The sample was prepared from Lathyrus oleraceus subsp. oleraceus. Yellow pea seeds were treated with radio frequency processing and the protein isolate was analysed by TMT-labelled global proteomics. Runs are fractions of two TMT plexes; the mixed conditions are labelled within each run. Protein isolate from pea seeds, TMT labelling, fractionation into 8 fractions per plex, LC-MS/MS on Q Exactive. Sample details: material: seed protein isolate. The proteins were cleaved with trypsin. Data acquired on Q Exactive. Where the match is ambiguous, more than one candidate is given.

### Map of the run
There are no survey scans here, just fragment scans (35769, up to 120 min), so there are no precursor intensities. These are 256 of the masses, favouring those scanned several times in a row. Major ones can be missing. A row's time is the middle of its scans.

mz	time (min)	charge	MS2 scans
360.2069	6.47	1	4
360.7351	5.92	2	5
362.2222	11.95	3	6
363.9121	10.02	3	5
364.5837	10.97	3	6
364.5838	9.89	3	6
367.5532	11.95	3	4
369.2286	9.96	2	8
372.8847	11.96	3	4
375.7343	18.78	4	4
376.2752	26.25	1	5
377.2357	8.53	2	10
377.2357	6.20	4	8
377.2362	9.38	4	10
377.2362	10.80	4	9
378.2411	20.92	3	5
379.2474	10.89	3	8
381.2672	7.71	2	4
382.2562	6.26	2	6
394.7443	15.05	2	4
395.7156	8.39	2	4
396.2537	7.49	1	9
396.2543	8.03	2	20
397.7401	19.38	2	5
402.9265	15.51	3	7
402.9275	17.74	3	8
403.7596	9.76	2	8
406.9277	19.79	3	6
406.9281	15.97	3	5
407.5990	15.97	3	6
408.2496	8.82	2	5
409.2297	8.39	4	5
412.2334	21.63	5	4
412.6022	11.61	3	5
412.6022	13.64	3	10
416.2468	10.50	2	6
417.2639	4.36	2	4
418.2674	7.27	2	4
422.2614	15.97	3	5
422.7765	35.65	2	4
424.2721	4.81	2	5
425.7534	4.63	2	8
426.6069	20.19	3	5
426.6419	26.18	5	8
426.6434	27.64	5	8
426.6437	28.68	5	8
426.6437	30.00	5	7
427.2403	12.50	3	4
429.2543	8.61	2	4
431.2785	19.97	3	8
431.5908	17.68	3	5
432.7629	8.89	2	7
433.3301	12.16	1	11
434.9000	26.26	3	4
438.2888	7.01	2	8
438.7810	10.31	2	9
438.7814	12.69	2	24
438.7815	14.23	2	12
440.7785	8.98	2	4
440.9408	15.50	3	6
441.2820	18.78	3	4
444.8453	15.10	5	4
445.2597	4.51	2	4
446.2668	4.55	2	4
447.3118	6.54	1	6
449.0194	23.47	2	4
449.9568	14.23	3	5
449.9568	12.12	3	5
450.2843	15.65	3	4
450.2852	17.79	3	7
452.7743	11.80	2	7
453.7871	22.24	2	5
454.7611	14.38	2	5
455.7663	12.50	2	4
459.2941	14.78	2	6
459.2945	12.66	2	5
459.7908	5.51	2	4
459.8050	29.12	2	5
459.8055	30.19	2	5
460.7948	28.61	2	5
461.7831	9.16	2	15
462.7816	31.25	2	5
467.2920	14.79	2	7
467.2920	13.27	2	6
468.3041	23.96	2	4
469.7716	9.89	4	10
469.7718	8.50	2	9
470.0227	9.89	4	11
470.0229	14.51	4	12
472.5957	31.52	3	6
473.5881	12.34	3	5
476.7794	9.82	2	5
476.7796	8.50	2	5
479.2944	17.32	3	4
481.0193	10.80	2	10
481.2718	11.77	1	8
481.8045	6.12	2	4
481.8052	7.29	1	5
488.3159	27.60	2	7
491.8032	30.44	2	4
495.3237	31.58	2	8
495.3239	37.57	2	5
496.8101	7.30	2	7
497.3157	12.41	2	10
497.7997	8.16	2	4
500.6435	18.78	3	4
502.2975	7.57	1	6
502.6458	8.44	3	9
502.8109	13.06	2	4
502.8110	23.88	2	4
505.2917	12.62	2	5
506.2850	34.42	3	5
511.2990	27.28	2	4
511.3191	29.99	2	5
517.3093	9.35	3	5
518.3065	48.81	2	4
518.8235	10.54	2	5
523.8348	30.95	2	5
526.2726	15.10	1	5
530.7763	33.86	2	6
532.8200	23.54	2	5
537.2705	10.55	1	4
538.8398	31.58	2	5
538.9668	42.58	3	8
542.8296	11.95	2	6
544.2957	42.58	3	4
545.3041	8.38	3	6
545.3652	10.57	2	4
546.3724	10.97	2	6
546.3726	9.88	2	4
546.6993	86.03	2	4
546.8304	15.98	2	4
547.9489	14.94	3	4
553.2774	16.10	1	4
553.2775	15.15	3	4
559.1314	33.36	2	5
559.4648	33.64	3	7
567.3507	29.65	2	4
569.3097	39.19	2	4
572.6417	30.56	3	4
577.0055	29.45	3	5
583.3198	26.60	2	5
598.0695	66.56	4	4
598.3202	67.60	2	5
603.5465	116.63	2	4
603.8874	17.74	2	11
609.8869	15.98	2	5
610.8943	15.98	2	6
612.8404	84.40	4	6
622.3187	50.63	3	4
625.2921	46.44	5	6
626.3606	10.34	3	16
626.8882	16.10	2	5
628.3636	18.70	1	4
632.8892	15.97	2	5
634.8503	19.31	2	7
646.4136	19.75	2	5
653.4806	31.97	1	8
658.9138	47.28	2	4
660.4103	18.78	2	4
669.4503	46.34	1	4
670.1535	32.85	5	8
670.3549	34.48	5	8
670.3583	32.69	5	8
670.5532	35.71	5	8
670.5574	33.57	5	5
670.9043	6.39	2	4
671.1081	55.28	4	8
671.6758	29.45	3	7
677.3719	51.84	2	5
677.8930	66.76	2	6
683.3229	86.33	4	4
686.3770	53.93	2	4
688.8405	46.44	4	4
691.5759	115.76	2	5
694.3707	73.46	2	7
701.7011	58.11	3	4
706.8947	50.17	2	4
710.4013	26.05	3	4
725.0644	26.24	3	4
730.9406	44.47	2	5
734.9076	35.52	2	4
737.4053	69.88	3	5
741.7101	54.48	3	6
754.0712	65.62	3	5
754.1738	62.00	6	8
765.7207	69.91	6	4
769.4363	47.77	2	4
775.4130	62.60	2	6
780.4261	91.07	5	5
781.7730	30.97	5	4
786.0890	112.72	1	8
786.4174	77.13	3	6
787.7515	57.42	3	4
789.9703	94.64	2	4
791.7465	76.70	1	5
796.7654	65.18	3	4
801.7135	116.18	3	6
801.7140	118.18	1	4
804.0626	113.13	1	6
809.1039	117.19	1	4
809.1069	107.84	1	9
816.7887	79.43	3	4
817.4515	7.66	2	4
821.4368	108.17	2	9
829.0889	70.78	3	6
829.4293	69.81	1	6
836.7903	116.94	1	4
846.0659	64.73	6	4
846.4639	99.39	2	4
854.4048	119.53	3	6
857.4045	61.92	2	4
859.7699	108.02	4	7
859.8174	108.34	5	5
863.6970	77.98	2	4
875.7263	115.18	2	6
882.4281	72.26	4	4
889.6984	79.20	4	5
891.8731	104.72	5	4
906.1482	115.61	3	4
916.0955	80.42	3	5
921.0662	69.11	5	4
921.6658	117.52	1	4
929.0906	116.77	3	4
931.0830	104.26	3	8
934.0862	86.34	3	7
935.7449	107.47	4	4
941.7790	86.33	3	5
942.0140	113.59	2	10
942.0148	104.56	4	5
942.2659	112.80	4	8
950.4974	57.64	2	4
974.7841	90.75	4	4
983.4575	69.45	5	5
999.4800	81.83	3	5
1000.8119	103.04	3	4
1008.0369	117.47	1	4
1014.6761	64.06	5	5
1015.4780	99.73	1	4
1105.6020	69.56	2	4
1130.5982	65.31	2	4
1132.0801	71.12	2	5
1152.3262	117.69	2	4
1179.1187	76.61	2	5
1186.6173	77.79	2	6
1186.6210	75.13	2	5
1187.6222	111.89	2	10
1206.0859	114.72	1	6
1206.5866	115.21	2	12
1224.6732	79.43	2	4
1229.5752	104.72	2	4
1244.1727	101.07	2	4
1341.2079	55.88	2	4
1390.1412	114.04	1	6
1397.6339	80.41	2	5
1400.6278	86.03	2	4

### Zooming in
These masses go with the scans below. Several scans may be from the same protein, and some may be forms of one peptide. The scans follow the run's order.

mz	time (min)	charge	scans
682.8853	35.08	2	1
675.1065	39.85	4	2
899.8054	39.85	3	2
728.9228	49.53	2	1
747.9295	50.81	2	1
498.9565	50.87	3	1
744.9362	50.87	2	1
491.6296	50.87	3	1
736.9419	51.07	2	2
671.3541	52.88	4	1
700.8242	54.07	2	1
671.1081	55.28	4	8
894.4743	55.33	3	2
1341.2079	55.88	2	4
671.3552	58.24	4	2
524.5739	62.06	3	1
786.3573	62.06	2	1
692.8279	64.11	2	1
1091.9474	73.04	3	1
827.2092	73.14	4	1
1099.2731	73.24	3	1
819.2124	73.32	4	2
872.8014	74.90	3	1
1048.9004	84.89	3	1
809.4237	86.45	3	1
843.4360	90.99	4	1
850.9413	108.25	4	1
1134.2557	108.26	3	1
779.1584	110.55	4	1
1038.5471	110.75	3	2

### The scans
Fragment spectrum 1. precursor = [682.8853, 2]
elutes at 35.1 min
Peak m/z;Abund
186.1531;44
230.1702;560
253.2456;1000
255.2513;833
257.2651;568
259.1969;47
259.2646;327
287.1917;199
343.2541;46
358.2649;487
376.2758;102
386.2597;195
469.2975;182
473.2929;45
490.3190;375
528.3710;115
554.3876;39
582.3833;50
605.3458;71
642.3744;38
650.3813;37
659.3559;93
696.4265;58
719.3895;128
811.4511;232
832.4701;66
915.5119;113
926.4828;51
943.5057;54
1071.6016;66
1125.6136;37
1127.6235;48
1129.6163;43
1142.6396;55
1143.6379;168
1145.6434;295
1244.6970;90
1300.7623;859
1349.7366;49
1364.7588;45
Peptide call: [+229.1629]-GVM[+15.9949]LNDNK[+229.1629] 0.50; alternatively [+229.1629]-GVM[+15.9949]INDNK[+229.1629] 0.50
Assignments under the best match:
376.2758 → y1
490.3190 → y2
605.3458 → y3
719.3895 → y4
832.4701 → y5
287.1917 → b1
386.2597 → b2
473.2929 → y2-NH3
915.5119 → y6-CH4SO
469.2975 → b3-CH4SO
582.3833 → b4-CH4SO
696.4265 → b5-CH4SO
811.4511 → b6-CH4SO
259.1969 → a1
358.2649 → a2
1364.7588 → parent
230.1702 → tag ion

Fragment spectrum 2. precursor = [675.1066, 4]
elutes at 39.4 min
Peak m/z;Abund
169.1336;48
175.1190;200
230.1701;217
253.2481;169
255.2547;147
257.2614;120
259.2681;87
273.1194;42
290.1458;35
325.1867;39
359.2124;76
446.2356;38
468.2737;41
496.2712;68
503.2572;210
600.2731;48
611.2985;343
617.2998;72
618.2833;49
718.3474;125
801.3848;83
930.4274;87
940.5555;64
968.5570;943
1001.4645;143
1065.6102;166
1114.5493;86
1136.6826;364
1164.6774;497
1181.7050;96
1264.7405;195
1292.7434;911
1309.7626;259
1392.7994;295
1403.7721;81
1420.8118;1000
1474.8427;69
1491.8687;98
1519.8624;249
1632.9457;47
Peptide call: [+229.1629]-EHDK[+229.1629]PVQQVIAEM[+15.9949]TNGGVDR 0.99
Assignments:
175.1190 → y1
290.1458 → y2
446.2356 → y4
503.2572 → y5
617.2998 → y6
718.3474 → y7
359.2124 → b1
496.2712 → b2
611.2985 → b3
968.5570 → b4
1065.6102 → b5
1164.6774 → b6
1292.7434 → b7
1519.8624 → b9
1632.9457 → b10
273.1194 → y2-NH3
600.2731 → y6-NH3
801.3848 → y8-CH4SO
930.4274 → y9-CH4SO
1001.4645 → y10-CH4SO
1114.5493 → y11-CH4SO
1403.7721 → b8-NH3
468.2737 → a2
940.5555 → a4
1136.6826 → a6
1264.7405 → a7
1491.8687 → a9
325.1867 → internal-PVQ
230.1701 → tag ion

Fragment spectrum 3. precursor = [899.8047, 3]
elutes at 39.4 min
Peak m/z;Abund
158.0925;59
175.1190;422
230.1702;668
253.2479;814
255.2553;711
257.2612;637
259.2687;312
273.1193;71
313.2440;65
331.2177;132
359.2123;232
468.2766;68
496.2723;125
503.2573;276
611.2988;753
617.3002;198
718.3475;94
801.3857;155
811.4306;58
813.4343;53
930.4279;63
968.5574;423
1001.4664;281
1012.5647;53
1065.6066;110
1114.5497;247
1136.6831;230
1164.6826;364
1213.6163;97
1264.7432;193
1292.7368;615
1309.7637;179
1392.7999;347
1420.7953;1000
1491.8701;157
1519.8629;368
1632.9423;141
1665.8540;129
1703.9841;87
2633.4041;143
Same neutral mass as scan 2, at another charge and at about the same time. Shared peaks include that scan's b6, b7, b9, b10, y1, y5, y6 and y7.
Peptide call: [+229.1629]-EHDK[+229.1629]PVQQVIAEM[+15.9949]TNGGVDR 0.99
Assignments:
175.1190 → y1
503.2573 → y5
617.3002 → y6
718.3475 → y7
359.2123 → b1
496.2723 → b2
611.2988 → b3
968.5574 → b4
1065.6066 → b5
1164.6826 → b6
1292.7368 → b7
1420.7953 → b8
1519.8629 → b9
1632.9423 → b10
1703.9841 → b11
158.0925 → y1-NH3
273.1193 → y2-NH3
801.3857 → y8-CH4SO
930.4279 → y9-CH4SO
1001.4664 → y10-CH4SO
1114.5497 → y11-CH4SO
1213.6163 → y12-CH4SO
1665.8540 → y16-CH4SO
331.2177 → a1
468.2766 → a2
1136.6831 → a6
1264.7432 → a7
1392.7999 → a8
1491.8701 → a9
230.1702 → tag ion

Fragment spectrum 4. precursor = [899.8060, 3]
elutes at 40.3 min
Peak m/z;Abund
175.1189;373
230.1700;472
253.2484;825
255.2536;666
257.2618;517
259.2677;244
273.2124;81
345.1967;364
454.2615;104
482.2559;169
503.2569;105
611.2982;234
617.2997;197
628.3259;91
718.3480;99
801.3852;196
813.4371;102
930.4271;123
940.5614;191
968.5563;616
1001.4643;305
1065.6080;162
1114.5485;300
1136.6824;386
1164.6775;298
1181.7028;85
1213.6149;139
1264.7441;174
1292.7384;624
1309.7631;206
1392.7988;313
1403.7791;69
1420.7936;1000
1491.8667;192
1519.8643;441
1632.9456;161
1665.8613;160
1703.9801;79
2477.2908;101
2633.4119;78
Peptide call: [+229.1629]-DHEK[+229.1629]PVQQVIAEM[+15.9949]TNGGVDR 0.99
Assignments:
175.1189 → y1
503.2569 → y5
617.2997 → y6
718.3480 → y7
345.1967 → b1
482.2559 → b2
611.2982 → b3
968.5563 → b4
1065.6080 → b5
1164.6775 → b6
1292.7384 → b7
1420.7936 → b8
1519.8643 → b9
1632.9456 → b10
1703.9801 → b11
801.3852 → y8-CH4SO
930.4271 → y9-CH4SO
1001.4643 → y10-CH4SO
1114.5485 → y11-CH4SO
1213.6149 → y12-CH4SO
1665.8613 → y16-CH4SO
1403.7791 → b8-NH3
454.2615 → a2
940.5614 → a4
1136.6824 → a6
1264.7441 → a7
1392.7988 → a8
1491.8667 → a9
230.1700 → tag ion

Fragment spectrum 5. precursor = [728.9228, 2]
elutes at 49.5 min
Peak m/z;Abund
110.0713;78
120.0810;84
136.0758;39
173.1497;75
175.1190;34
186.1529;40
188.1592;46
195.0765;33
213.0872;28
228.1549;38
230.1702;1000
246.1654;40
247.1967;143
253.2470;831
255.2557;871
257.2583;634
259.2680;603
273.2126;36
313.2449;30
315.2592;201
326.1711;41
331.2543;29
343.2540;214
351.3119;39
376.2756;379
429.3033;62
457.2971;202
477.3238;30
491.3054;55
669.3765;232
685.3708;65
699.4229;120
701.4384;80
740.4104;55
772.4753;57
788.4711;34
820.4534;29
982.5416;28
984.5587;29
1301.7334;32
Peptide call: [+229.1629]-INPDAP[+15.9949]LDK[+229.1629] 0.55; alternatively [+229.1629]-INP[+15.9949]DAPLDK[+229.1629] 0.15
Assignments under the best match:
376.2756 → y1
491.3054 → y2
788.4711 → y5
343.2540 → b1
457.2971 → b2
669.3765 → b4
740.4104 → b5
699.4229 → y4-H2O
982.5416 → y7-H2O
315.2592 → a1
429.3033 → a2
230.1702 → tag ion

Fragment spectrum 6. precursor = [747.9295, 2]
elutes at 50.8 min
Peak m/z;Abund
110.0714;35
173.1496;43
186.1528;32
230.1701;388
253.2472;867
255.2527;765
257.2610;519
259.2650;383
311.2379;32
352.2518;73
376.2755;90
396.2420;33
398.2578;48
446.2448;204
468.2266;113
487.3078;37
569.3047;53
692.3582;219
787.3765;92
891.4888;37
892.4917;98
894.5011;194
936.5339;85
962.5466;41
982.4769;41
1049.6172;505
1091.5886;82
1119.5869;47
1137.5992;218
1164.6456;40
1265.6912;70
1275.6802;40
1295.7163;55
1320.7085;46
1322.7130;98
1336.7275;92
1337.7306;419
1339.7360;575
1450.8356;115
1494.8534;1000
Peptide call: [+229.1629]-TDLPNVVEK[+229.1629] with a sodium ion in place of a proton (+21.982 Da) (unlocalised) 0.30
Assignments:
376.2755 → y1
936.5339 → y6
1049.6172 → y7
1164.6456 → y8
446.2448 → b2
1119.5869 → b8
1091.5886 → a8
1494.8534 → parent
230.1701 → tag ion

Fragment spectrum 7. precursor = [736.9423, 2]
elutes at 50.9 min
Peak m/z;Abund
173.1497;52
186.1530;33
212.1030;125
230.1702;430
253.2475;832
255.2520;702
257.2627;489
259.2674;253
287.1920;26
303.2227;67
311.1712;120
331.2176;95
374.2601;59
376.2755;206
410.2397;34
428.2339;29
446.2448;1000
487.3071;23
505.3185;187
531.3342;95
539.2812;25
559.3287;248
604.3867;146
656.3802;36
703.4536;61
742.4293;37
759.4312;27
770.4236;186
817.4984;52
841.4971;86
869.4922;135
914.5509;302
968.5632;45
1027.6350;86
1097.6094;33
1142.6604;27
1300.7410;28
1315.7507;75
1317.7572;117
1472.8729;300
Peptide call: [+229.1629]-TDLPNVVEK[+229.1629] 0.99
Assignments:
376.2755 → y1
505.3185 → y2
604.3867 → y3
703.4536 → y4
817.4984 → y5
914.5509 → y6
1027.6350 → y7
1142.6604 → y8
331.2176 → b1
446.2448 → b2
559.3287 → b3
656.3802 → b4
770.4236 → b5
869.4922 → b6
968.5632 → b7
1097.6094 → b8
487.3071 → y2-H2O
428.2339 → b2-H2O
303.2227 → a1
531.3342 → a3
742.4293 → a5
841.4971 → a6
1472.8729 → parent
212.1030 → internal-PN
311.1712 → internal-PNV
410.2397 → internal-PNVV
539.2812 → internal-PNVVE
230.1702 → tag ion

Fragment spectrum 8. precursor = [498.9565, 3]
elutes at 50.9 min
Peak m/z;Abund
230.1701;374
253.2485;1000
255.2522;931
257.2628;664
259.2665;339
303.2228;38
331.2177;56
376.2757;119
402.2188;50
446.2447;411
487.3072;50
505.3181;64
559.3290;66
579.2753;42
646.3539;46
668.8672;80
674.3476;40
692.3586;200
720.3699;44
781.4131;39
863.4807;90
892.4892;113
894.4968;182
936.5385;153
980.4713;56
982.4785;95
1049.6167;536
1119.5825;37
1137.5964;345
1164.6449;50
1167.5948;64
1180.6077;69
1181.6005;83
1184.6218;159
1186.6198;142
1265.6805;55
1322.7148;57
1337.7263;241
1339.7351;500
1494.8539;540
Relative to scan 7, this peptide measures about 21.98 Da heavier. The peaks in common include that scan's b1, b2, b3 and y1. Moved by the same mass: that scan's b8 to 1119.5825, y6 to 936.5385, y7 to 1049.6167, y8 to 1164.6449.
Peptide call: [+229.1629]-TDLPNVVEK[+229.1629] plus a sodium ion in place of a proton (+21.982 Da), site not determined 0.90
Assignments:
376.2757 → y1
936.5385 → y6
1049.6167 → y7
1164.6449 → y8
331.2177 → b1
446.2447 → b2
559.3290 → b3
1119.5825 → b8
303.2228 → a1
1494.8539 → parent
230.1701 → tag ion

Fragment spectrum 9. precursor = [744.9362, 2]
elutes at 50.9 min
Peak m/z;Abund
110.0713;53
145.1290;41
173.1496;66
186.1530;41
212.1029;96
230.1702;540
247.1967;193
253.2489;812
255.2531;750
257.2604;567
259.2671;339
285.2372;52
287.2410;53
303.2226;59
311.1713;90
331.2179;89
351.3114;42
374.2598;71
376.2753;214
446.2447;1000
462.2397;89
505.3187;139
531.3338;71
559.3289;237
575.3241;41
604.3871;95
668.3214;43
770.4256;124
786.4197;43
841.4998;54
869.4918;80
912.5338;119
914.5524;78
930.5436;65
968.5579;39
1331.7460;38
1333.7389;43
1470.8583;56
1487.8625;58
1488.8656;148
Relative to scan 7, the neutral mass is about 15.99 Da heavier. The peaks in common include that scan's b1, b2, b3, y1, y2 and y3. Moved by the same mass: that scan's b5 to 786.4197, y6 to 930.5436.
Peptide call: [+229.1629]-TDLP[+15.9949]NVVEK[+229.1629] 0.65
Assignments:
376.2753 → y1
505.3187 → y2
604.3871 → y3
930.5436 → y6
331.2179 → b1
446.2447 → b2
559.3289 → b3
786.4197 → b5
912.5338 → y6-H2O
303.2226 → a1
531.3338 → a3
1488.8656 → parent
230.1702 → tag ion

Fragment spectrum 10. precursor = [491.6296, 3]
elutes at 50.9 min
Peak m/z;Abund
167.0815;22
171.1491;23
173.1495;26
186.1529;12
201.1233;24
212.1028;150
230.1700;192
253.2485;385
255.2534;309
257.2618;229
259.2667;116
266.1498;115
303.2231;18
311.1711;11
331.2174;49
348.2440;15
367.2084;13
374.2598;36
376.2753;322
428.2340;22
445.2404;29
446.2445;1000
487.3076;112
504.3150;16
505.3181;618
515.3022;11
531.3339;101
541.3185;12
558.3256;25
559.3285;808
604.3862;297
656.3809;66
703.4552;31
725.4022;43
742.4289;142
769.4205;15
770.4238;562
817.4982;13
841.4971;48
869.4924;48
The same neutral mass as scan 7, in a different charge state and at about the same time. The peaks in common include scan 7's b4, b5, b6, y1, y2, y3, y4 and y5.
Peptide call: [+229.1629]-TDLPNVVEK[+229.1629] 0.99
Assignments:
376.2753 → y1
505.3181 → y2
604.3862 → y3
703.4552 → y4
817.4982 → y5
331.2174 → b1
446.2445 → b2
559.3285 → b3
656.3809 → b4
770.4238 → b5
869.4924 → b6
487.3076 → y2-H2O
428.2340 → b2-H2O
541.3185 → b3-H2O
303.2231 → a1
531.3339 → a3
742.4289 → a5
841.4971 → a6
212.1028 → internal-PN
311.1711 → internal-PNV
230.1700 → tag ion

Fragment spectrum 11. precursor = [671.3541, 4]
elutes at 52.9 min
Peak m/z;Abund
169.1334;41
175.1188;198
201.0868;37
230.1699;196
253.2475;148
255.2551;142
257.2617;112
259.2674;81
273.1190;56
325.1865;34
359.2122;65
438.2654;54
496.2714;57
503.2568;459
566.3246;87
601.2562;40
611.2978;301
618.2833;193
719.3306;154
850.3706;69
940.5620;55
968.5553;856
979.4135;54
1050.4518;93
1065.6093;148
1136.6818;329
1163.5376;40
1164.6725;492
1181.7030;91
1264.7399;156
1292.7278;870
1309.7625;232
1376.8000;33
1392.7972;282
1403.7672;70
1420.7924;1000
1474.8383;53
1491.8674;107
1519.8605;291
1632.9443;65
Relative to scan 3, the neutral mass is about 15.00 Da lighter. The peaks in common include that scan's b5, b6, b7, b8, b9, b10, y1 and y5.
Peptide call: [+229.1629]-EHDK[+229.1629]PVQQVIAEMTN[+0.9840]GGVDR 0.99
Assignments:
175.1188 → y1
503.2568 → y5
618.2833 → y6
719.3306 → y7
850.3706 → y8
979.4135 → y9
1050.4518 → y10
1163.5376 → y11
359.2122 → b1
496.2714 → b2
611.2978 → b3
968.5553 → b4
1065.6093 → b5
1164.6725 → b6
1292.7278 → b7
1420.7924 → b8
1519.8605 → b9
1632.9443 → b10
273.1190 → y2-NH3
601.2562 → y6-NH3
1403.7672 → b8-NH3
940.5620 → a4
1136.6818 → a6
1264.7399 → a7
1392.7972 → a8
1491.8674 → a9
201.0868 → internal-AE
325.1865 → internal-PVQ
230.1699 → tag ion

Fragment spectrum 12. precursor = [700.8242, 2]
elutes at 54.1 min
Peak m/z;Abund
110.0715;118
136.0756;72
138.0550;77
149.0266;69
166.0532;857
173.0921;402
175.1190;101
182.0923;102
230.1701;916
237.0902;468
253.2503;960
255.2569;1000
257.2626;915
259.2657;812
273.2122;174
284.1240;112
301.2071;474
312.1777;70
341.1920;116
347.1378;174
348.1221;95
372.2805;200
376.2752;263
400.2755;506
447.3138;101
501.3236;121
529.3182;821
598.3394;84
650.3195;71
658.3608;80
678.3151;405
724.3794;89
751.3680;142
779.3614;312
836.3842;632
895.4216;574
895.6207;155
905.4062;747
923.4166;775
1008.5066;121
Peptide call: [+229.1629]-AVEC[+45.9877]TGSIQAM[+15.9949] 0.90
Assignments:
166.0532 → y1
237.0902 → y2
301.2071 → b1
400.2755 → b2
529.3182 → b3
678.3151 → b4
779.3614 → b5
836.3842 → b6
923.4166 → b7
173.0921 → y2-CH4SO
347.1378 → y3-H2O
348.1221 → y3-NH3
905.4062 → b7-H2O
273.2122 → a1
372.2805 → a2
501.3236 → a3
650.3195 → a4
751.3680 → a5
895.4216 → a7
230.1701 → tag ion

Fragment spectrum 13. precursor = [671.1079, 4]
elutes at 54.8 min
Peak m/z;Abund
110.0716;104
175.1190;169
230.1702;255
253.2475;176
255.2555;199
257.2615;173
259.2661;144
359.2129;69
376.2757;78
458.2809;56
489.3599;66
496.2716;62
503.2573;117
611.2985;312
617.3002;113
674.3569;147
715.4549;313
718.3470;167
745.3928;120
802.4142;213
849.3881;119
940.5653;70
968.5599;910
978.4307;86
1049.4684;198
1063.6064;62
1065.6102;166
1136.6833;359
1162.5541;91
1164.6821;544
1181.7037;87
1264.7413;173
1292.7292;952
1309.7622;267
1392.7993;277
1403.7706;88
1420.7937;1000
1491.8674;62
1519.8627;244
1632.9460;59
Relative to scan 11, the neutral mass is about 0.98 Da lighter. Recurring here: that scan's b5, b6, b7, b8, b9, b10, y1 and y5. Shifted by that mass: scan 11's y6 to 617.3002, y7 to 718.3470, y8 to 849.3881, y9 to 978.4307, y10 to 1049.4684.
Peptide call: [+229.1629]-EHDK[+229.1629]PVQQVIAEMTNGGVDR 0.99
Assignments:
175.1190 → y1
503.2573 → y5
617.3002 → y6
718.3470 → y7
849.3881 → y8
978.4307 → y9
1049.4684 → y10
1162.5541 → y11
359.2129 → b1
496.2716 → b2
611.2985 → b3
968.5599 → b4
1065.6102 → b5
1164.6821 → b6
1292.7292 → b7
1420.7937 → b8
1519.8627 → b9
1632.9460 → b10
1403.7706 → b8-NH3
940.5653 → a4
1136.6833 → a6
1264.7413 → a7
1392.7993 → a8
1491.8674 → a9
110.0716 → imm(H)
230.1702 → tag ion

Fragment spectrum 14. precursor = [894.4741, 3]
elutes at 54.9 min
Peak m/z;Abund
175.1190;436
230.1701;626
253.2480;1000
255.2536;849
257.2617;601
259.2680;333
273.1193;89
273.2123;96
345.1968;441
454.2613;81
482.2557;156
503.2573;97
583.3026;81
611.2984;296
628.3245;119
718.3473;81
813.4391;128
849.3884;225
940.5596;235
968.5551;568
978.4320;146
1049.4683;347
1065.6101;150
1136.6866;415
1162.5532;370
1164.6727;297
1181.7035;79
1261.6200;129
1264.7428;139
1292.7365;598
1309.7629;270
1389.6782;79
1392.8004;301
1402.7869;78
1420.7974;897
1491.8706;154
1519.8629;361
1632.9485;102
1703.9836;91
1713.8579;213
Compared with scan 4, the neutral mass is about 16.00 Da lighter. The peaks in common include that scan's b7, b8, b9, b10, b11, y1, y5 and y7.
Peptide call: [+229.1629]-DHEK[+229.1629]PVQQVIAEMTNGGVDR 0.99
Assignments:
175.1190 → y1
503.2573 → y5
718.3473 → y7
849.3884 → y8
978.4320 → y9
1049.4683 → y10
1162.5532 → y11
1261.6200 → y12
1389.6782 → y13
1713.8579 → y16
345.1968 → b1
482.2557 → b2
611.2984 → b3
968.5551 → b4
1065.6101 → b5
1164.6727 → b6
1292.7365 → b7
1420.7974 → b8
1519.8629 → b9
1632.9485 → b10
1703.9836 → b11
273.1193 → y2-NH3
1402.7869 → b8-H2O
454.2613 → a2
583.3026 → a3
940.5596 → a4
1136.6866 → a6
1264.7428 → a7
1392.8004 → a8
1491.8706 → a9
230.1701 → tag ion

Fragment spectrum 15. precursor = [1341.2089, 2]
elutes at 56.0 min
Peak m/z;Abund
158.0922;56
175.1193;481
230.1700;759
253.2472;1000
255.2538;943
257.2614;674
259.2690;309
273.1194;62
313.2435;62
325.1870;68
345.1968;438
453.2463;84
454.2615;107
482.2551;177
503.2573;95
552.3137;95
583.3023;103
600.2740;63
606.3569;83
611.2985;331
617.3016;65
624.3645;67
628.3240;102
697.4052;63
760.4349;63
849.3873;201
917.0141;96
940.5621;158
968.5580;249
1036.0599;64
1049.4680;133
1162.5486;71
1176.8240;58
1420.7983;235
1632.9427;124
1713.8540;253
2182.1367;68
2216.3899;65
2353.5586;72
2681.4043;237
The same neutral mass as scan 14, at another charge. The peaks in common include that scan's b8, b10, y1, y5, y8, y10, y11 and y16.
Peptide call: [+229.1629]-DHEK[+229.1629]PVQQVIAEMTNGGVDR 0.99
Assignments:
175.1193 → y1
503.2573 → y5
617.3016 → y6
849.3873 → y8
1049.4680 → y10
1162.5486 → y11
1713.8540 → y16
1036.0599 → y17(2+)
345.1968 → b1
482.2551 → b2
611.2985 → b3
968.5580 → b4
1420.7983 → b8
1632.9427 → b10
917.0141 → b12(2+)
158.0922 → y1-NH3
273.1194 → y2-NH3
600.2740 → y6-NH3
2182.1367 → y18-H2O
454.2615 → a2
583.3023 → a3
940.5621 → a4
2681.4043 → parent
325.1870 → internal-PVQ
453.2463 → internal-PVQQ
552.3137 → internal-PVQQV
606.3569 → internal-HEK[+229.1629]-H2O
624.3645 → internal-HEK[+229.1629]
230.1700 → tag ion

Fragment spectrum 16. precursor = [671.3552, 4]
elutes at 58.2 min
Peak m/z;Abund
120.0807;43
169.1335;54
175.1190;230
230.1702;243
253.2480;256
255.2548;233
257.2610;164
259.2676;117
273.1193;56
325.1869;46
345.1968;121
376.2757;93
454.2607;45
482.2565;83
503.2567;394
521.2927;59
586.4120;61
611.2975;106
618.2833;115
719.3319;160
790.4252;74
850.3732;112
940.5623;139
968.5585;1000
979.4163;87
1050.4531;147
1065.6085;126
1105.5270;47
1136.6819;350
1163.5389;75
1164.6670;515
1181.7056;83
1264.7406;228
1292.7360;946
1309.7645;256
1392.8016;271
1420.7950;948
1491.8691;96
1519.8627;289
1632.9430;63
Compared with scan 15, the neutral mass is about 0.99 Da heavier. The peaks in common include scan 15's b1, b2, b3, b4, b8, b10, y1 and y5. Shifted by that mass: scan 15's y6 to 618.2833, y8 to 850.3732, y10 to 1050.4531, y11 to 1163.5389.
Peptide call: [+229.1629]-DHEK[+229.1629]PVQQVIAEMTN[+0.9840]GGVDR 0.99
Assignments:
175.1190 → y1
503.2567 → y5
618.2833 → y6
719.3319 → y7
850.3732 → y8
979.4163 → y9
1050.4531 → y10
1163.5389 → y11
345.1968 → b1
482.2565 → b2
611.2975 → b3
968.5585 → b4
1065.6085 → b5
1164.6670 → b6
1292.7360 → b7
1420.7950 → b8
1519.8627 → b9
1632.9430 → b10
273.1193 → y2-NH3
454.2607 → a2
940.5623 → a4
1136.6819 → a6
1264.7406 → a7
1392.8016 → a8
1491.8691 → a9
325.1869 → internal-PVQ
230.1702 → tag ion

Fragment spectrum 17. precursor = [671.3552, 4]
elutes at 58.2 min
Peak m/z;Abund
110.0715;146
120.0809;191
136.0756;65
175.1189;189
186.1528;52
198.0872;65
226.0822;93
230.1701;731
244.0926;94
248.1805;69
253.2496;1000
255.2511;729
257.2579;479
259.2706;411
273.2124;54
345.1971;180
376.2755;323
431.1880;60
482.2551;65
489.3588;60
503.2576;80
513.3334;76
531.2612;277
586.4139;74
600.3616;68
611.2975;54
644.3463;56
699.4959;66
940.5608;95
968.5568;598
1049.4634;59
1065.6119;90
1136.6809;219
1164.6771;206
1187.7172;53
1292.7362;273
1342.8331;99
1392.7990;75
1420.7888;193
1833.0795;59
Peptide call: unidentified

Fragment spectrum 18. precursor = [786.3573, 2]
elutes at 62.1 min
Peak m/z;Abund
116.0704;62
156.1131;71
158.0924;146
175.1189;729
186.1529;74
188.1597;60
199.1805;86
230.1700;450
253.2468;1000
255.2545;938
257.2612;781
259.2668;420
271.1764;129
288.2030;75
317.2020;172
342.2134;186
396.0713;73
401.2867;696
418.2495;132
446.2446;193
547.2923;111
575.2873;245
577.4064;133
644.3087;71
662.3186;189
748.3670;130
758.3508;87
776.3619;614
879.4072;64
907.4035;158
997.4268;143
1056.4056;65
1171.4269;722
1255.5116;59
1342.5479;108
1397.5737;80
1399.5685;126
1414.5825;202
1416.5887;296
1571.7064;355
Peptide call: [+229.1629]-SEESNMC[+45.9877]DLLR 0.90
Assignments:
175.1189 → y1
288.2030 → y2
401.2867 → y3
997.4268 → y8
1255.5116 → y10
317.2020 → b1
446.2446 → b2
575.2873 → b3
662.3186 → b4
776.3619 → b5
907.4035 → b6
1056.4056 → b7
1171.4269 → b8
158.0924 → y1-NH3
271.1764 → y2-NH3
644.3087 → b4-H2O
758.3508 → b5-H2O
418.2495 → a2
547.2923 → a3
748.3670 → a5
879.4072 → a6
1571.7064 → parent
396.0713 → internal-MC[+45.9877]D
230.1700 → tag ion

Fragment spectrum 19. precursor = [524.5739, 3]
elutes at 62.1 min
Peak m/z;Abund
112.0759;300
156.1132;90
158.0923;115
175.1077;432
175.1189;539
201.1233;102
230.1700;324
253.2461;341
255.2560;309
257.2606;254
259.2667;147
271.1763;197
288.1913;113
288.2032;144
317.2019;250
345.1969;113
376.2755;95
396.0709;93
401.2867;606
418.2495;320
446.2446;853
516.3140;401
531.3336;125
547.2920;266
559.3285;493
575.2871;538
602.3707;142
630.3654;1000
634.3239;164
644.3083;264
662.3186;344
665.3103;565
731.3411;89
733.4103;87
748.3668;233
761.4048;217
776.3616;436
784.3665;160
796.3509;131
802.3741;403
Same neutral mass as scan 18, in a different charge state and at about the same time. Shared peaks include scan 18's b1, b2, b3, b4, b5, y1, y2 and y3.
Peptide call: [+229.1629]-SEESNMC[+45.9877]DLLR 0.90
Assignments:
175.1189 → y1
288.2032 → y2
401.2867 → y3
516.3140 → y4
665.3103 → y5
796.3509 → y6
317.2019 → b1
446.2446 → b2
575.2871 → b3
662.3186 → b4
776.3616 → b5
158.0923 → y1-NH3
271.1763 → y2-NH3
644.3083 → b4-H2O
418.2495 → a2
547.2920 → a3
634.3239 → a4
748.3668 → a5
396.0709 → internal-MC[+45.9877]D
230.1700 → tag ion

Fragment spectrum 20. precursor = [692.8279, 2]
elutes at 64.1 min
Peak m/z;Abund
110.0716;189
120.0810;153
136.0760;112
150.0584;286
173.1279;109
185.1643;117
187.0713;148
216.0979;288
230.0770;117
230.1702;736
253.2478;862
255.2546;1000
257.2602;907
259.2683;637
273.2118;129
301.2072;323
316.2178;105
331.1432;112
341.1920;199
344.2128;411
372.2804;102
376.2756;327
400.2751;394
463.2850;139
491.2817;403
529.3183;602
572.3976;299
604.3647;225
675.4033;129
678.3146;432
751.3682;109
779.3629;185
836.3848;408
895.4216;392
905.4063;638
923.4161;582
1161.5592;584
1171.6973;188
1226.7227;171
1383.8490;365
Against scan 12, this peptide measures about 15.99 Da lighter. Shared peaks include that scan's b1, b2, b3, b4, b5, b6 and b7. Moved by the same mass: scan 12's y1 to 150.0584.
Peptide call: [+229.1629]-AVEC[+45.9877]TGSIQAM 0.90
Assignments:
150.0584 → y1
301.2072 → b1
400.2751 → b2
529.3183 → b3
678.3146 → b4
779.3629 → b5
836.3848 → b6
923.4161 → b7
331.1432 → y3-H2O
905.4063 → b7-H2O
273.2118 → a1
372.2804 → a2
751.3682 → a5
895.4216 → a7
230.1702 → tag ion

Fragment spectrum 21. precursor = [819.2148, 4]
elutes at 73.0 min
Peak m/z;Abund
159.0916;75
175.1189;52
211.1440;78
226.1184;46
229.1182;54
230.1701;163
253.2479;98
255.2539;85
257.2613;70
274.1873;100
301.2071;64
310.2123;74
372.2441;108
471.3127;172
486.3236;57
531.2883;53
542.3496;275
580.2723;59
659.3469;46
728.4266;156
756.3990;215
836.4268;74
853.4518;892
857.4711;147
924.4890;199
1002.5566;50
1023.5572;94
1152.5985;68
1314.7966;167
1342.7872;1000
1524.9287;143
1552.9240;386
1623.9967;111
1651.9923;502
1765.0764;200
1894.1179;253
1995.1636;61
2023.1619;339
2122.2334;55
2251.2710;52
Peptide call: [+229.1629]-AAVAWEAGK[+229.1629]PLVIEEVEVAPPQAGEVR 0.99
Assignments:
175.1189 → y1
274.1873 → y2
531.2883 → y5
659.3469 → y6
756.3990 → y7
853.4518 → y8
924.4890 → y9
1023.5572 → y10
1152.5985 → y11
301.2071 → b1
372.2441 → b2
471.3127 → b3
542.3496 → b4
728.4266 → b5
857.4711 → b6
1342.7872 → b9
1552.9240 → b11
1651.9923 → b12
1765.0764 → b13
1894.1179 → b14
2023.1619 → b15
2122.2334 → b16
2251.2710 → b17
836.4268 → y8-NH3
1314.7966 → a9
1524.9287 → a11
1623.9967 → a12
1995.1636 → a15
211.1440 → internal-PL
226.1184 → internal-PQ
229.1182 → internal-EV
310.2123 → internal-PLV
486.3236 → internal-AGK[+229.1629]
580.2723 → internal-PPQAGE
159.0916 → imm(W)
230.1701 → tag ion

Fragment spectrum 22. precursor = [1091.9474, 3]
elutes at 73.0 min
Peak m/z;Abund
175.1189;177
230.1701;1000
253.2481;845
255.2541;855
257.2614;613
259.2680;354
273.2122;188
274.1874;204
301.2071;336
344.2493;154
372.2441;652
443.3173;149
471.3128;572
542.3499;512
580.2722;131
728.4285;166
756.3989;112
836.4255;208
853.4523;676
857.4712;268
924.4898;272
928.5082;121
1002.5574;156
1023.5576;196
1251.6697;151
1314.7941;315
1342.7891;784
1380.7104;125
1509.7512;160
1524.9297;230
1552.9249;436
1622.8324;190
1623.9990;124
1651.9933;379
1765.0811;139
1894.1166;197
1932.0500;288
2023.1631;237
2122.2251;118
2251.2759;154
The same neutral mass as scan 21, in a different charge state and at about the same time. The peaks in common include that scan's b16, b17, y1, y2, y7, y8, y9 and y10.
Peptide call: [+229.1629]-AAVAWEAGK[+229.1629]PLVIEEVEVAPPQAGEVR 0.99
Assignments:
175.1189 → y1
274.1874 → y2
756.3989 → y7
853.4523 → y8
924.4898 → y9
1023.5576 → y10
1251.6697 → y12
1380.7104 → y13
1509.7512 → y14
1622.8324 → y15
1932.0500 → y18
301.2071 → b1
372.2441 → b2
471.3128 → b3
542.3499 → b4
728.4285 → b5
857.4712 → b6
928.5082 → b7
1342.7891 → b9
1552.9249 → b11
1651.9933 → b12
1765.0811 → b13
1894.1166 → b14
2023.1631 → b15
2122.2251 → b16
2251.2759 → b17
836.4255 → y8-NH3
273.2122 → a1
344.2493 → a2
443.3173 → a3
1314.7941 → a9
1524.9297 → a11
1623.9990 → a12
580.2722 → internal-PPQAGE
230.1701 → tag ion

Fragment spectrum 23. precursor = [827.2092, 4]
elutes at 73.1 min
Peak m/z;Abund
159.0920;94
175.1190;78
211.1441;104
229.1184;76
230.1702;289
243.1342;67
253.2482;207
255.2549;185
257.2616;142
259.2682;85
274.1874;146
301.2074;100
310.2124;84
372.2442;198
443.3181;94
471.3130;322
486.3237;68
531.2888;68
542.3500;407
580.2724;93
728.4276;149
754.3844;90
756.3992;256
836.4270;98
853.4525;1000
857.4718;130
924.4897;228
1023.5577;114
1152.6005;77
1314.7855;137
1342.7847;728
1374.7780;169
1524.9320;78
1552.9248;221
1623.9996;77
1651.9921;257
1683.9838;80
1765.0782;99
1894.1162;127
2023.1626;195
Peptide call: no reliable match

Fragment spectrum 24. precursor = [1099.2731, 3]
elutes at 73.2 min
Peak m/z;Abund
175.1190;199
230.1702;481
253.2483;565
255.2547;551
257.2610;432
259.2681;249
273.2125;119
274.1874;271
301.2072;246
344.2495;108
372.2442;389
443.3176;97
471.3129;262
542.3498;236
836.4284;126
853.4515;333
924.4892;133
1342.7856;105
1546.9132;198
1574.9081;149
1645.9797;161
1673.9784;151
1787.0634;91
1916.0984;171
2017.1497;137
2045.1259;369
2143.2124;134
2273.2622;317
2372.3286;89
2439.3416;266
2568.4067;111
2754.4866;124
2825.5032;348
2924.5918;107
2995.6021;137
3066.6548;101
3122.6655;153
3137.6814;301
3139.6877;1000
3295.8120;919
Peptide call: unassigned

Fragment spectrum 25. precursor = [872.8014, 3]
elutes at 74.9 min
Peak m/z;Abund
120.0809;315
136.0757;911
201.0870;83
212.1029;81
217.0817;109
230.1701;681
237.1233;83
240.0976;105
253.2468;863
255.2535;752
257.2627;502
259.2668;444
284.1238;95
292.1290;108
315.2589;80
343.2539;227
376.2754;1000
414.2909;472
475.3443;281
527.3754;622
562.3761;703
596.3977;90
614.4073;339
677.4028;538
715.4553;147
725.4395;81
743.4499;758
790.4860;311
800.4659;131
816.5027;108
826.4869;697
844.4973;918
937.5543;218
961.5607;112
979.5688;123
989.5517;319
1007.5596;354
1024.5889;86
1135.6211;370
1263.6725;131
Peptide call: [+229.1629]-LAISETYQQTDAEFLDSVK[+229.1629] 0.99
Assignments:
376.2754 → y1
475.3443 → y2
562.3761 → y3
677.4028 → y4
790.4860 → y5
937.5543 → y6
343.2539 → b1
414.2909 → b2
527.3754 → b3
614.4073 → b4
743.4499 → b5
844.4973 → b6
1007.5596 → b7
1135.6211 → b8
1263.6725 → b9
596.3977 → b4-H2O
725.4395 → b5-H2O
826.4869 → b6-H2O
989.5517 → b7-H2O
315.2589 → a1
715.4553 → a5
816.5027 → a6
979.5688 → a7
201.0870 → internal-AE
217.0817 → internal-SE
292.1290 → internal-YQ
120.0809 → imm(F)
136.0757 → imm(Y)
230.1701 → tag ion

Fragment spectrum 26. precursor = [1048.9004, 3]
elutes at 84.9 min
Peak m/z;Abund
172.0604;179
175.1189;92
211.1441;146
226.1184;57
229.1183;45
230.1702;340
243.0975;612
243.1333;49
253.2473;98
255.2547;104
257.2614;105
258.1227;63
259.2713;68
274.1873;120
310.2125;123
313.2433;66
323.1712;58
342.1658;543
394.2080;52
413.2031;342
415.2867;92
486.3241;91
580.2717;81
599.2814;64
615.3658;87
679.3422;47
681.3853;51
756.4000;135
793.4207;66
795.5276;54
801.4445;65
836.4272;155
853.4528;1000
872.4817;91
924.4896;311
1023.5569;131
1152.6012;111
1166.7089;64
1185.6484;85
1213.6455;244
Peptide call: [+229.1629]-AAVAWEAGK[+100.0160]PLVIEEVEVAPPQAGEVR 0.40
Assignments:
175.1189 → y1
274.1873 → y2
756.4000 → y7
853.4528 → y8
924.4896 → y9
1023.5569 → y10
1152.6012 → y11
1213.6455 → b9
836.4272 → y8-NH3
1185.6484 → a9
310.2125 → internal-PLV
323.1712 → internal-PPQ
394.2080 → internal-APPQ
580.2717 → internal-PPQAGE
681.3853 → internal-PLVIEE
230.1702 → tag ion

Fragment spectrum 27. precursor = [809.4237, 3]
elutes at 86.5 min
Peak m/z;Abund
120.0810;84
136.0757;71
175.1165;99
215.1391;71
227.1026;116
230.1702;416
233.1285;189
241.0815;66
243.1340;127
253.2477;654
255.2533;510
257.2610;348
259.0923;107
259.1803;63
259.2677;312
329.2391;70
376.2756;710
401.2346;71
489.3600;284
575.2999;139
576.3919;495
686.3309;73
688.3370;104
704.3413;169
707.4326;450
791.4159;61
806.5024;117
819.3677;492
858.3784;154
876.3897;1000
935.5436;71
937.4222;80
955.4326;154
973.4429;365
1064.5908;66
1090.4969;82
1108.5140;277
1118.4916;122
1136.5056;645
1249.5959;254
Peptide call: [+229.1629]-GNSSEDGPYLLEEVMSLK[+229.1629] 0.99
Assignments:
376.2756 → y1
489.3600 → y2
576.3919 → y3
707.4326 → y4
806.5024 → y5
935.5436 → y6
1064.5908 → y7
401.2346 → b2
575.2999 → b4
704.3413 → b5
819.3677 → b6
876.3897 → b7
973.4429 → b8
1136.5056 → b9
1249.5959 → b10
686.3309 → b5-H2O
858.3784 → b7-H2O
955.4326 → b8-H2O
1118.4916 → b9-H2O
1108.5140 → a9
215.1391 → internal-LE-CO
241.0815 → internal-EE-H2O
243.1340 → internal-LE
259.0923 → internal-EE
136.0757 → imm(Y)
230.1702 → tag ion

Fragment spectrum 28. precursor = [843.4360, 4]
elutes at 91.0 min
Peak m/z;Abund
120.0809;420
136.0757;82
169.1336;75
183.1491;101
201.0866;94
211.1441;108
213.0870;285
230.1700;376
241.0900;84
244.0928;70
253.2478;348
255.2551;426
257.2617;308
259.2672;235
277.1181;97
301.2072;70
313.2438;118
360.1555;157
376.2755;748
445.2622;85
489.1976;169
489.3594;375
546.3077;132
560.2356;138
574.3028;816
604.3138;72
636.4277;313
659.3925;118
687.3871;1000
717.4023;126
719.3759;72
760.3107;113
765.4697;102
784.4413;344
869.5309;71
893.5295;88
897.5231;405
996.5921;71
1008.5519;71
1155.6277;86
Peptide call: no reliable match

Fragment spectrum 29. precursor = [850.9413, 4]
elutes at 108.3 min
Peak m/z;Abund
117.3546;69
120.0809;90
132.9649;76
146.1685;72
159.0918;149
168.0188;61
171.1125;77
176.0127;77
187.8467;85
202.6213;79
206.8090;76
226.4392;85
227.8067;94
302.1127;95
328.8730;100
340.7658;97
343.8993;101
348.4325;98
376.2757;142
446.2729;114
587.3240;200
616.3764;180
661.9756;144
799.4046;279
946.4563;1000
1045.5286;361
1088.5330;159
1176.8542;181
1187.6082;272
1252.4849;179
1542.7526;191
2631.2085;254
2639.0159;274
Peptide call: [+229.1629]-IDEETEVLVLASDGLWDVVQNDDAVSIAR 0.90
Assignments:
446.2729 → y4
616.3764 → y6
1088.5330 → y10
1187.6082 → y11
587.3240 → b3
946.4563 → b6
1045.5286 → b7
799.4046 → b5-H2O
171.1125 → internal-GL
302.1127 → internal-WD
159.0918 → imm(W)

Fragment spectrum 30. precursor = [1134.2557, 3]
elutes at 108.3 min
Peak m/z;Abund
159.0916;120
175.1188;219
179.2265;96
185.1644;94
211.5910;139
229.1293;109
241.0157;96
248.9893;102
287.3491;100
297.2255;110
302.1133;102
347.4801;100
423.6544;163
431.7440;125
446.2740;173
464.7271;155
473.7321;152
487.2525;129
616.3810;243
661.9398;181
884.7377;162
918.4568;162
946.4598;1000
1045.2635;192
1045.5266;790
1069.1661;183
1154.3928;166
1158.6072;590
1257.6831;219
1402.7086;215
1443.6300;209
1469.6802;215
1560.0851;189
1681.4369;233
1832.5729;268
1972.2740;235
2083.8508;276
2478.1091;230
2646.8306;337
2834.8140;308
The same neutral mass as scan 29, at another charge and at about the same time. Recurring here: that scan's b6, b7, y4 and y6.
Peptide call: [+229.1629]-IDEETEVLVLASDGLWDVVQNDDAVSIAR 0.90
Assignments:
175.1188 → y1
446.2740 → y4
616.3810 → y6
946.4598 → b6
1045.5266 → b7
1158.6072 → b8
1257.6831 → b9
229.1293 → y2-NH3
159.0916 → imm(W)

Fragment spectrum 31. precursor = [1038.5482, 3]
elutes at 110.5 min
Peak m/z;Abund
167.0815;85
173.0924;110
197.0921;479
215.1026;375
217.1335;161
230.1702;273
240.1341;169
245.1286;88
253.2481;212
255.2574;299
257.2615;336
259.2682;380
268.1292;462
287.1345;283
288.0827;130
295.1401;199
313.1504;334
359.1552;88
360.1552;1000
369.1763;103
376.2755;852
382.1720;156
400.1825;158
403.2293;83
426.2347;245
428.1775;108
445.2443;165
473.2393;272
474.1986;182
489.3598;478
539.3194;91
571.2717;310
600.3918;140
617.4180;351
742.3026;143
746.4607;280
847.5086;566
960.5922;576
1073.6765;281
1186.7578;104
Peptide call: [+42.0106]-ATANPFDLLGDDVEDPSQLILTEQLK[+229.1629] 0.90
Assignments:
376.2755 → y1
489.3598 → y2
617.4180 → y3
746.4607 → y4
847.5086 → y5
960.5922 → y6
1073.6765 → y7
1186.7578 → y8
215.1026 → b2
400.1825 → b4
600.3918 → y3-NH3
197.0921 → b2-H2O
268.1292 → b3-H2O
382.1720 → b4-H2O
742.3026 → b7-NH3
173.0924 → internal-TA
217.1335 → internal-PF-CO
245.1286 → internal-PF
287.1345 → internal-TAN
288.0827 → internal-GDD
295.1401 → internal-PSQ-H2O
313.1504 → internal-PSQ
359.1552 → internal-TEQ
360.1552 → internal-PFD
426.2347 → internal-PSQL
428.1775 → internal-DPSQ
473.2393 → internal-PFDL
474.1986 → internal-NPFD
539.3194 → internal-PSQLI
230.1702 → tag ion

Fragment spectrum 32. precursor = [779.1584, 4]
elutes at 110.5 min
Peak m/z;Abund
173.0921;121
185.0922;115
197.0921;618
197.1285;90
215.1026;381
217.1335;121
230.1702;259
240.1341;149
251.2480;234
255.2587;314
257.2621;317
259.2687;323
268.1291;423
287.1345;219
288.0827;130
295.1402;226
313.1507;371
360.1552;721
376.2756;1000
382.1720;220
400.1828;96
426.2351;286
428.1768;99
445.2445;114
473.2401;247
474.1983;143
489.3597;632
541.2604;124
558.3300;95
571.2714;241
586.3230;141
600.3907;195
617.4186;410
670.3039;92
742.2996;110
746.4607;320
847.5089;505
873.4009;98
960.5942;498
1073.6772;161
The same neutral mass as scan 31, in a different charge state and at about the same time. The peaks in common include scan 31's b4, y1, y2, y3, y4, y5, y6 and y7.
Peptide call: [+42.0106]-ATANPFDLLGDDVEDPSQLILTEQLK[+229.1629] 0.90
Assignments:
376.2756 → y1
489.3597 → y2
617.4186 → y3
746.4607 → y4
847.5089 → y5
960.5942 → y6
1073.6772 → y7
215.1026 → b2
400.1828 → b4
600.3907 → y3-NH3
197.0921 → b2-H2O
268.1291 → b3-H2O
382.1720 → b4-H2O
742.2996 → b7-NH3
173.0921 → internal-TA
185.0922 → internal-PS
287.1345 → internal-TAN
288.0827 → internal-GDD
295.1402 → internal-PSQ-H2O
313.1507 → internal-PSQ
360.1552 → internal-PFD
426.2351 → internal-PSQL
428.1768 → internal-DPSQ
473.2401 → internal-PFDL
474.1983 → internal-NPFD
586.3230 → internal-PFDLL
230.1702 → tag ion

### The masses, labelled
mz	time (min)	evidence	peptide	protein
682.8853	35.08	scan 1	[+229.1629]-GVM[+15.9949]LNDNK[+229.1629] (I or L uncertain)	Alcohol dehydrogenase 1 (P12886)
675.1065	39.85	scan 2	[+229.1629]-EHDK[+229.1629]PVQQVIAEM[+15.9949]TNGGVDR	Alcohol dehydrogenase 1 (P12886)
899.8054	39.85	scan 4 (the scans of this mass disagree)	[+229.1629]-DHEK[+229.1629]PVQQVIAEM[+15.9949]TNGGVDR	a variant or close relative of Alcohol dehydrogenase 1 (P12886)
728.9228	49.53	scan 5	[+229.1629]-INPDAP[+15.9949]LDK[+229.1629] (uncertain)	Alcohol dehydrogenase 1 (P12886), if the peptide is right
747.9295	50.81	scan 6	[+229.1629]-TDLPNVVEK[+229.1629], carrying a sodium ion in place of a proton (+21.982 Da) at an undetermined site (only a guess)	Alcohol dehydrogenase 1 (P12886), if the peptide is right
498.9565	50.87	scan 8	[+229.1629]-TDLPNVVEK[+229.1629] with a sodium ion in place of a proton (+21.982 Da); the site is not settled	Alcohol dehydrogenase 1 (P12886)
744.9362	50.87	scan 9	[+229.1629]-TDLP[+15.9949]NVVEK[+229.1629] (uncertain)	Alcohol dehydrogenase 1 (P12886), if the peptide is right
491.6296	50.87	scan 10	[+229.1629]-TDLPNVVEK[+229.1629]	Alcohol dehydrogenase 1 (P12886)
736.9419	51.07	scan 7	[+229.1629]-TDLPNVVEK[+229.1629]	Alcohol dehydrogenase 1 (P12886)
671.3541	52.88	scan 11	[+229.1629]-EHDK[+229.1629]PVQQVIAEMTN[+0.9840]GGVDR	Alcohol dehydrogenase 1 (P12886)
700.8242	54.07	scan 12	[+229.1629]-AVEC[+45.9877]TGSIQAM[+15.9949]	Alcohol dehydrogenase 1 (P12886)
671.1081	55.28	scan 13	[+229.1629]-EHDK[+229.1629]PVQQVIAEMTNGGVDR	Alcohol dehydrogenase 1 (P12886)
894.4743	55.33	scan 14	[+229.1629]-DHEK[+229.1629]PVQQVIAEMTNGGVDR	a variant or close relative of Alcohol dehydrogenase 1 (P12886)
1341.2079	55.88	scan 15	[+229.1629]-DHEK[+229.1629]PVQQVIAEMTNGGVDR	a variant or close relative of Alcohol dehydrogenase 1 (P12886)
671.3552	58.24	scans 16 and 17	[+229.1629]-DHEK[+229.1629]PVQQVIAEMTN[+0.9840]GGVDR	a variant or close relative of Alcohol dehydrogenase 1 (P12886)
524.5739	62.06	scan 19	[+229.1629]-SEESNMC[+45.9877]DLLR	Alcohol dehydrogenase 1 (P12886)
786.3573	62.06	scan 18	[+229.1629]-SEESNMC[+45.9877]DLLR	Alcohol dehydrogenase 1 (P12886)
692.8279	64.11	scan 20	[+229.1629]-AVEC[+45.9877]TGSIQAM	Alcohol dehydrogenase 1 (P12886)
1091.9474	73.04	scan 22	[+229.1629]-AAVAWEAGK[+229.1629]PLVIEEVEVAPPQAGEVR	Alcohol dehydrogenase 1 (P12886)
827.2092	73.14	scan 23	unassigned	-
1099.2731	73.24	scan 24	unassigned	-
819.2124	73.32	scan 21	[+229.1629]-AAVAWEAGK[+229.1629]PLVIEEVEVAPPQAGEVR	Alcohol dehydrogenase 1 (P12886)
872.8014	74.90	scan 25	[+229.1629]-LAISETYQQTDAEFLDSVK[+229.1629]	protein-serine/threonine phosphatase (A0A9D4WQ20)
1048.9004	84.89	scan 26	[+229.1629]-AAVAWEAGK[+100.0160]PLVIEEVEVAPPQAGEVR (only a guess)	Alcohol dehydrogenase 1 (P12886), if the peptide is right
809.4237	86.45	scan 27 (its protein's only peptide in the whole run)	[+229.1629]-GNSSEDGPYLLEEVMSLK[+229.1629]	Plant UBX domain-containing protein 1 (A0A9D5BGV7) (rests on one peptide)
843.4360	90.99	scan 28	unassigned	-
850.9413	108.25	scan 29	[+229.1629]-IDEETEVLVLASDGLWDVVQNDDAVSIAR	protein-serine/threonine phosphatase (A0A9D4WQ20)
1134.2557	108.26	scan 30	[+229.1629]-IDEETEVLVLASDGLWDVVQNDDAVSIAR	protein-serine/threonine phosphatase (A0A9D4WQ20)
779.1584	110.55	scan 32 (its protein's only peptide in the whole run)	[+42.0106]-ATANPFDLLGDDVEDPSQLILTEQLK[+229.1629]	Hyaluronan/mRNA-binding protein domain-containing protein (A0A9D4XWH1) (rests on one peptide)
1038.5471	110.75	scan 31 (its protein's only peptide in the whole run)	[+42.0106]-ATANPFDLLGDDVEDPSQLILTEQLK[+229.1629]	Hyaluronan/mRNA-binding protein domain-containing protein (A0A9D4XWH1) (rests on one peptide)

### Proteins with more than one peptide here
- Scans 1, 2, 3, 4, 7, 8, 10, 11, 12, 13, 14, 15, 16, 18, 19, 20, 21 and 22: 7 peptides of Alcohol dehydrogenase 1 (P12886) or of its close relatives. Scans 5, 6, 9 and 26 may belong here too.
- Scans 25, 29 and 30: 2 peptides of protein-serine/threonine phosphatase (KIW84_052420, A0A9D4WQ20). These scans cover residues 163-181 and 282-310 of its 363 residues.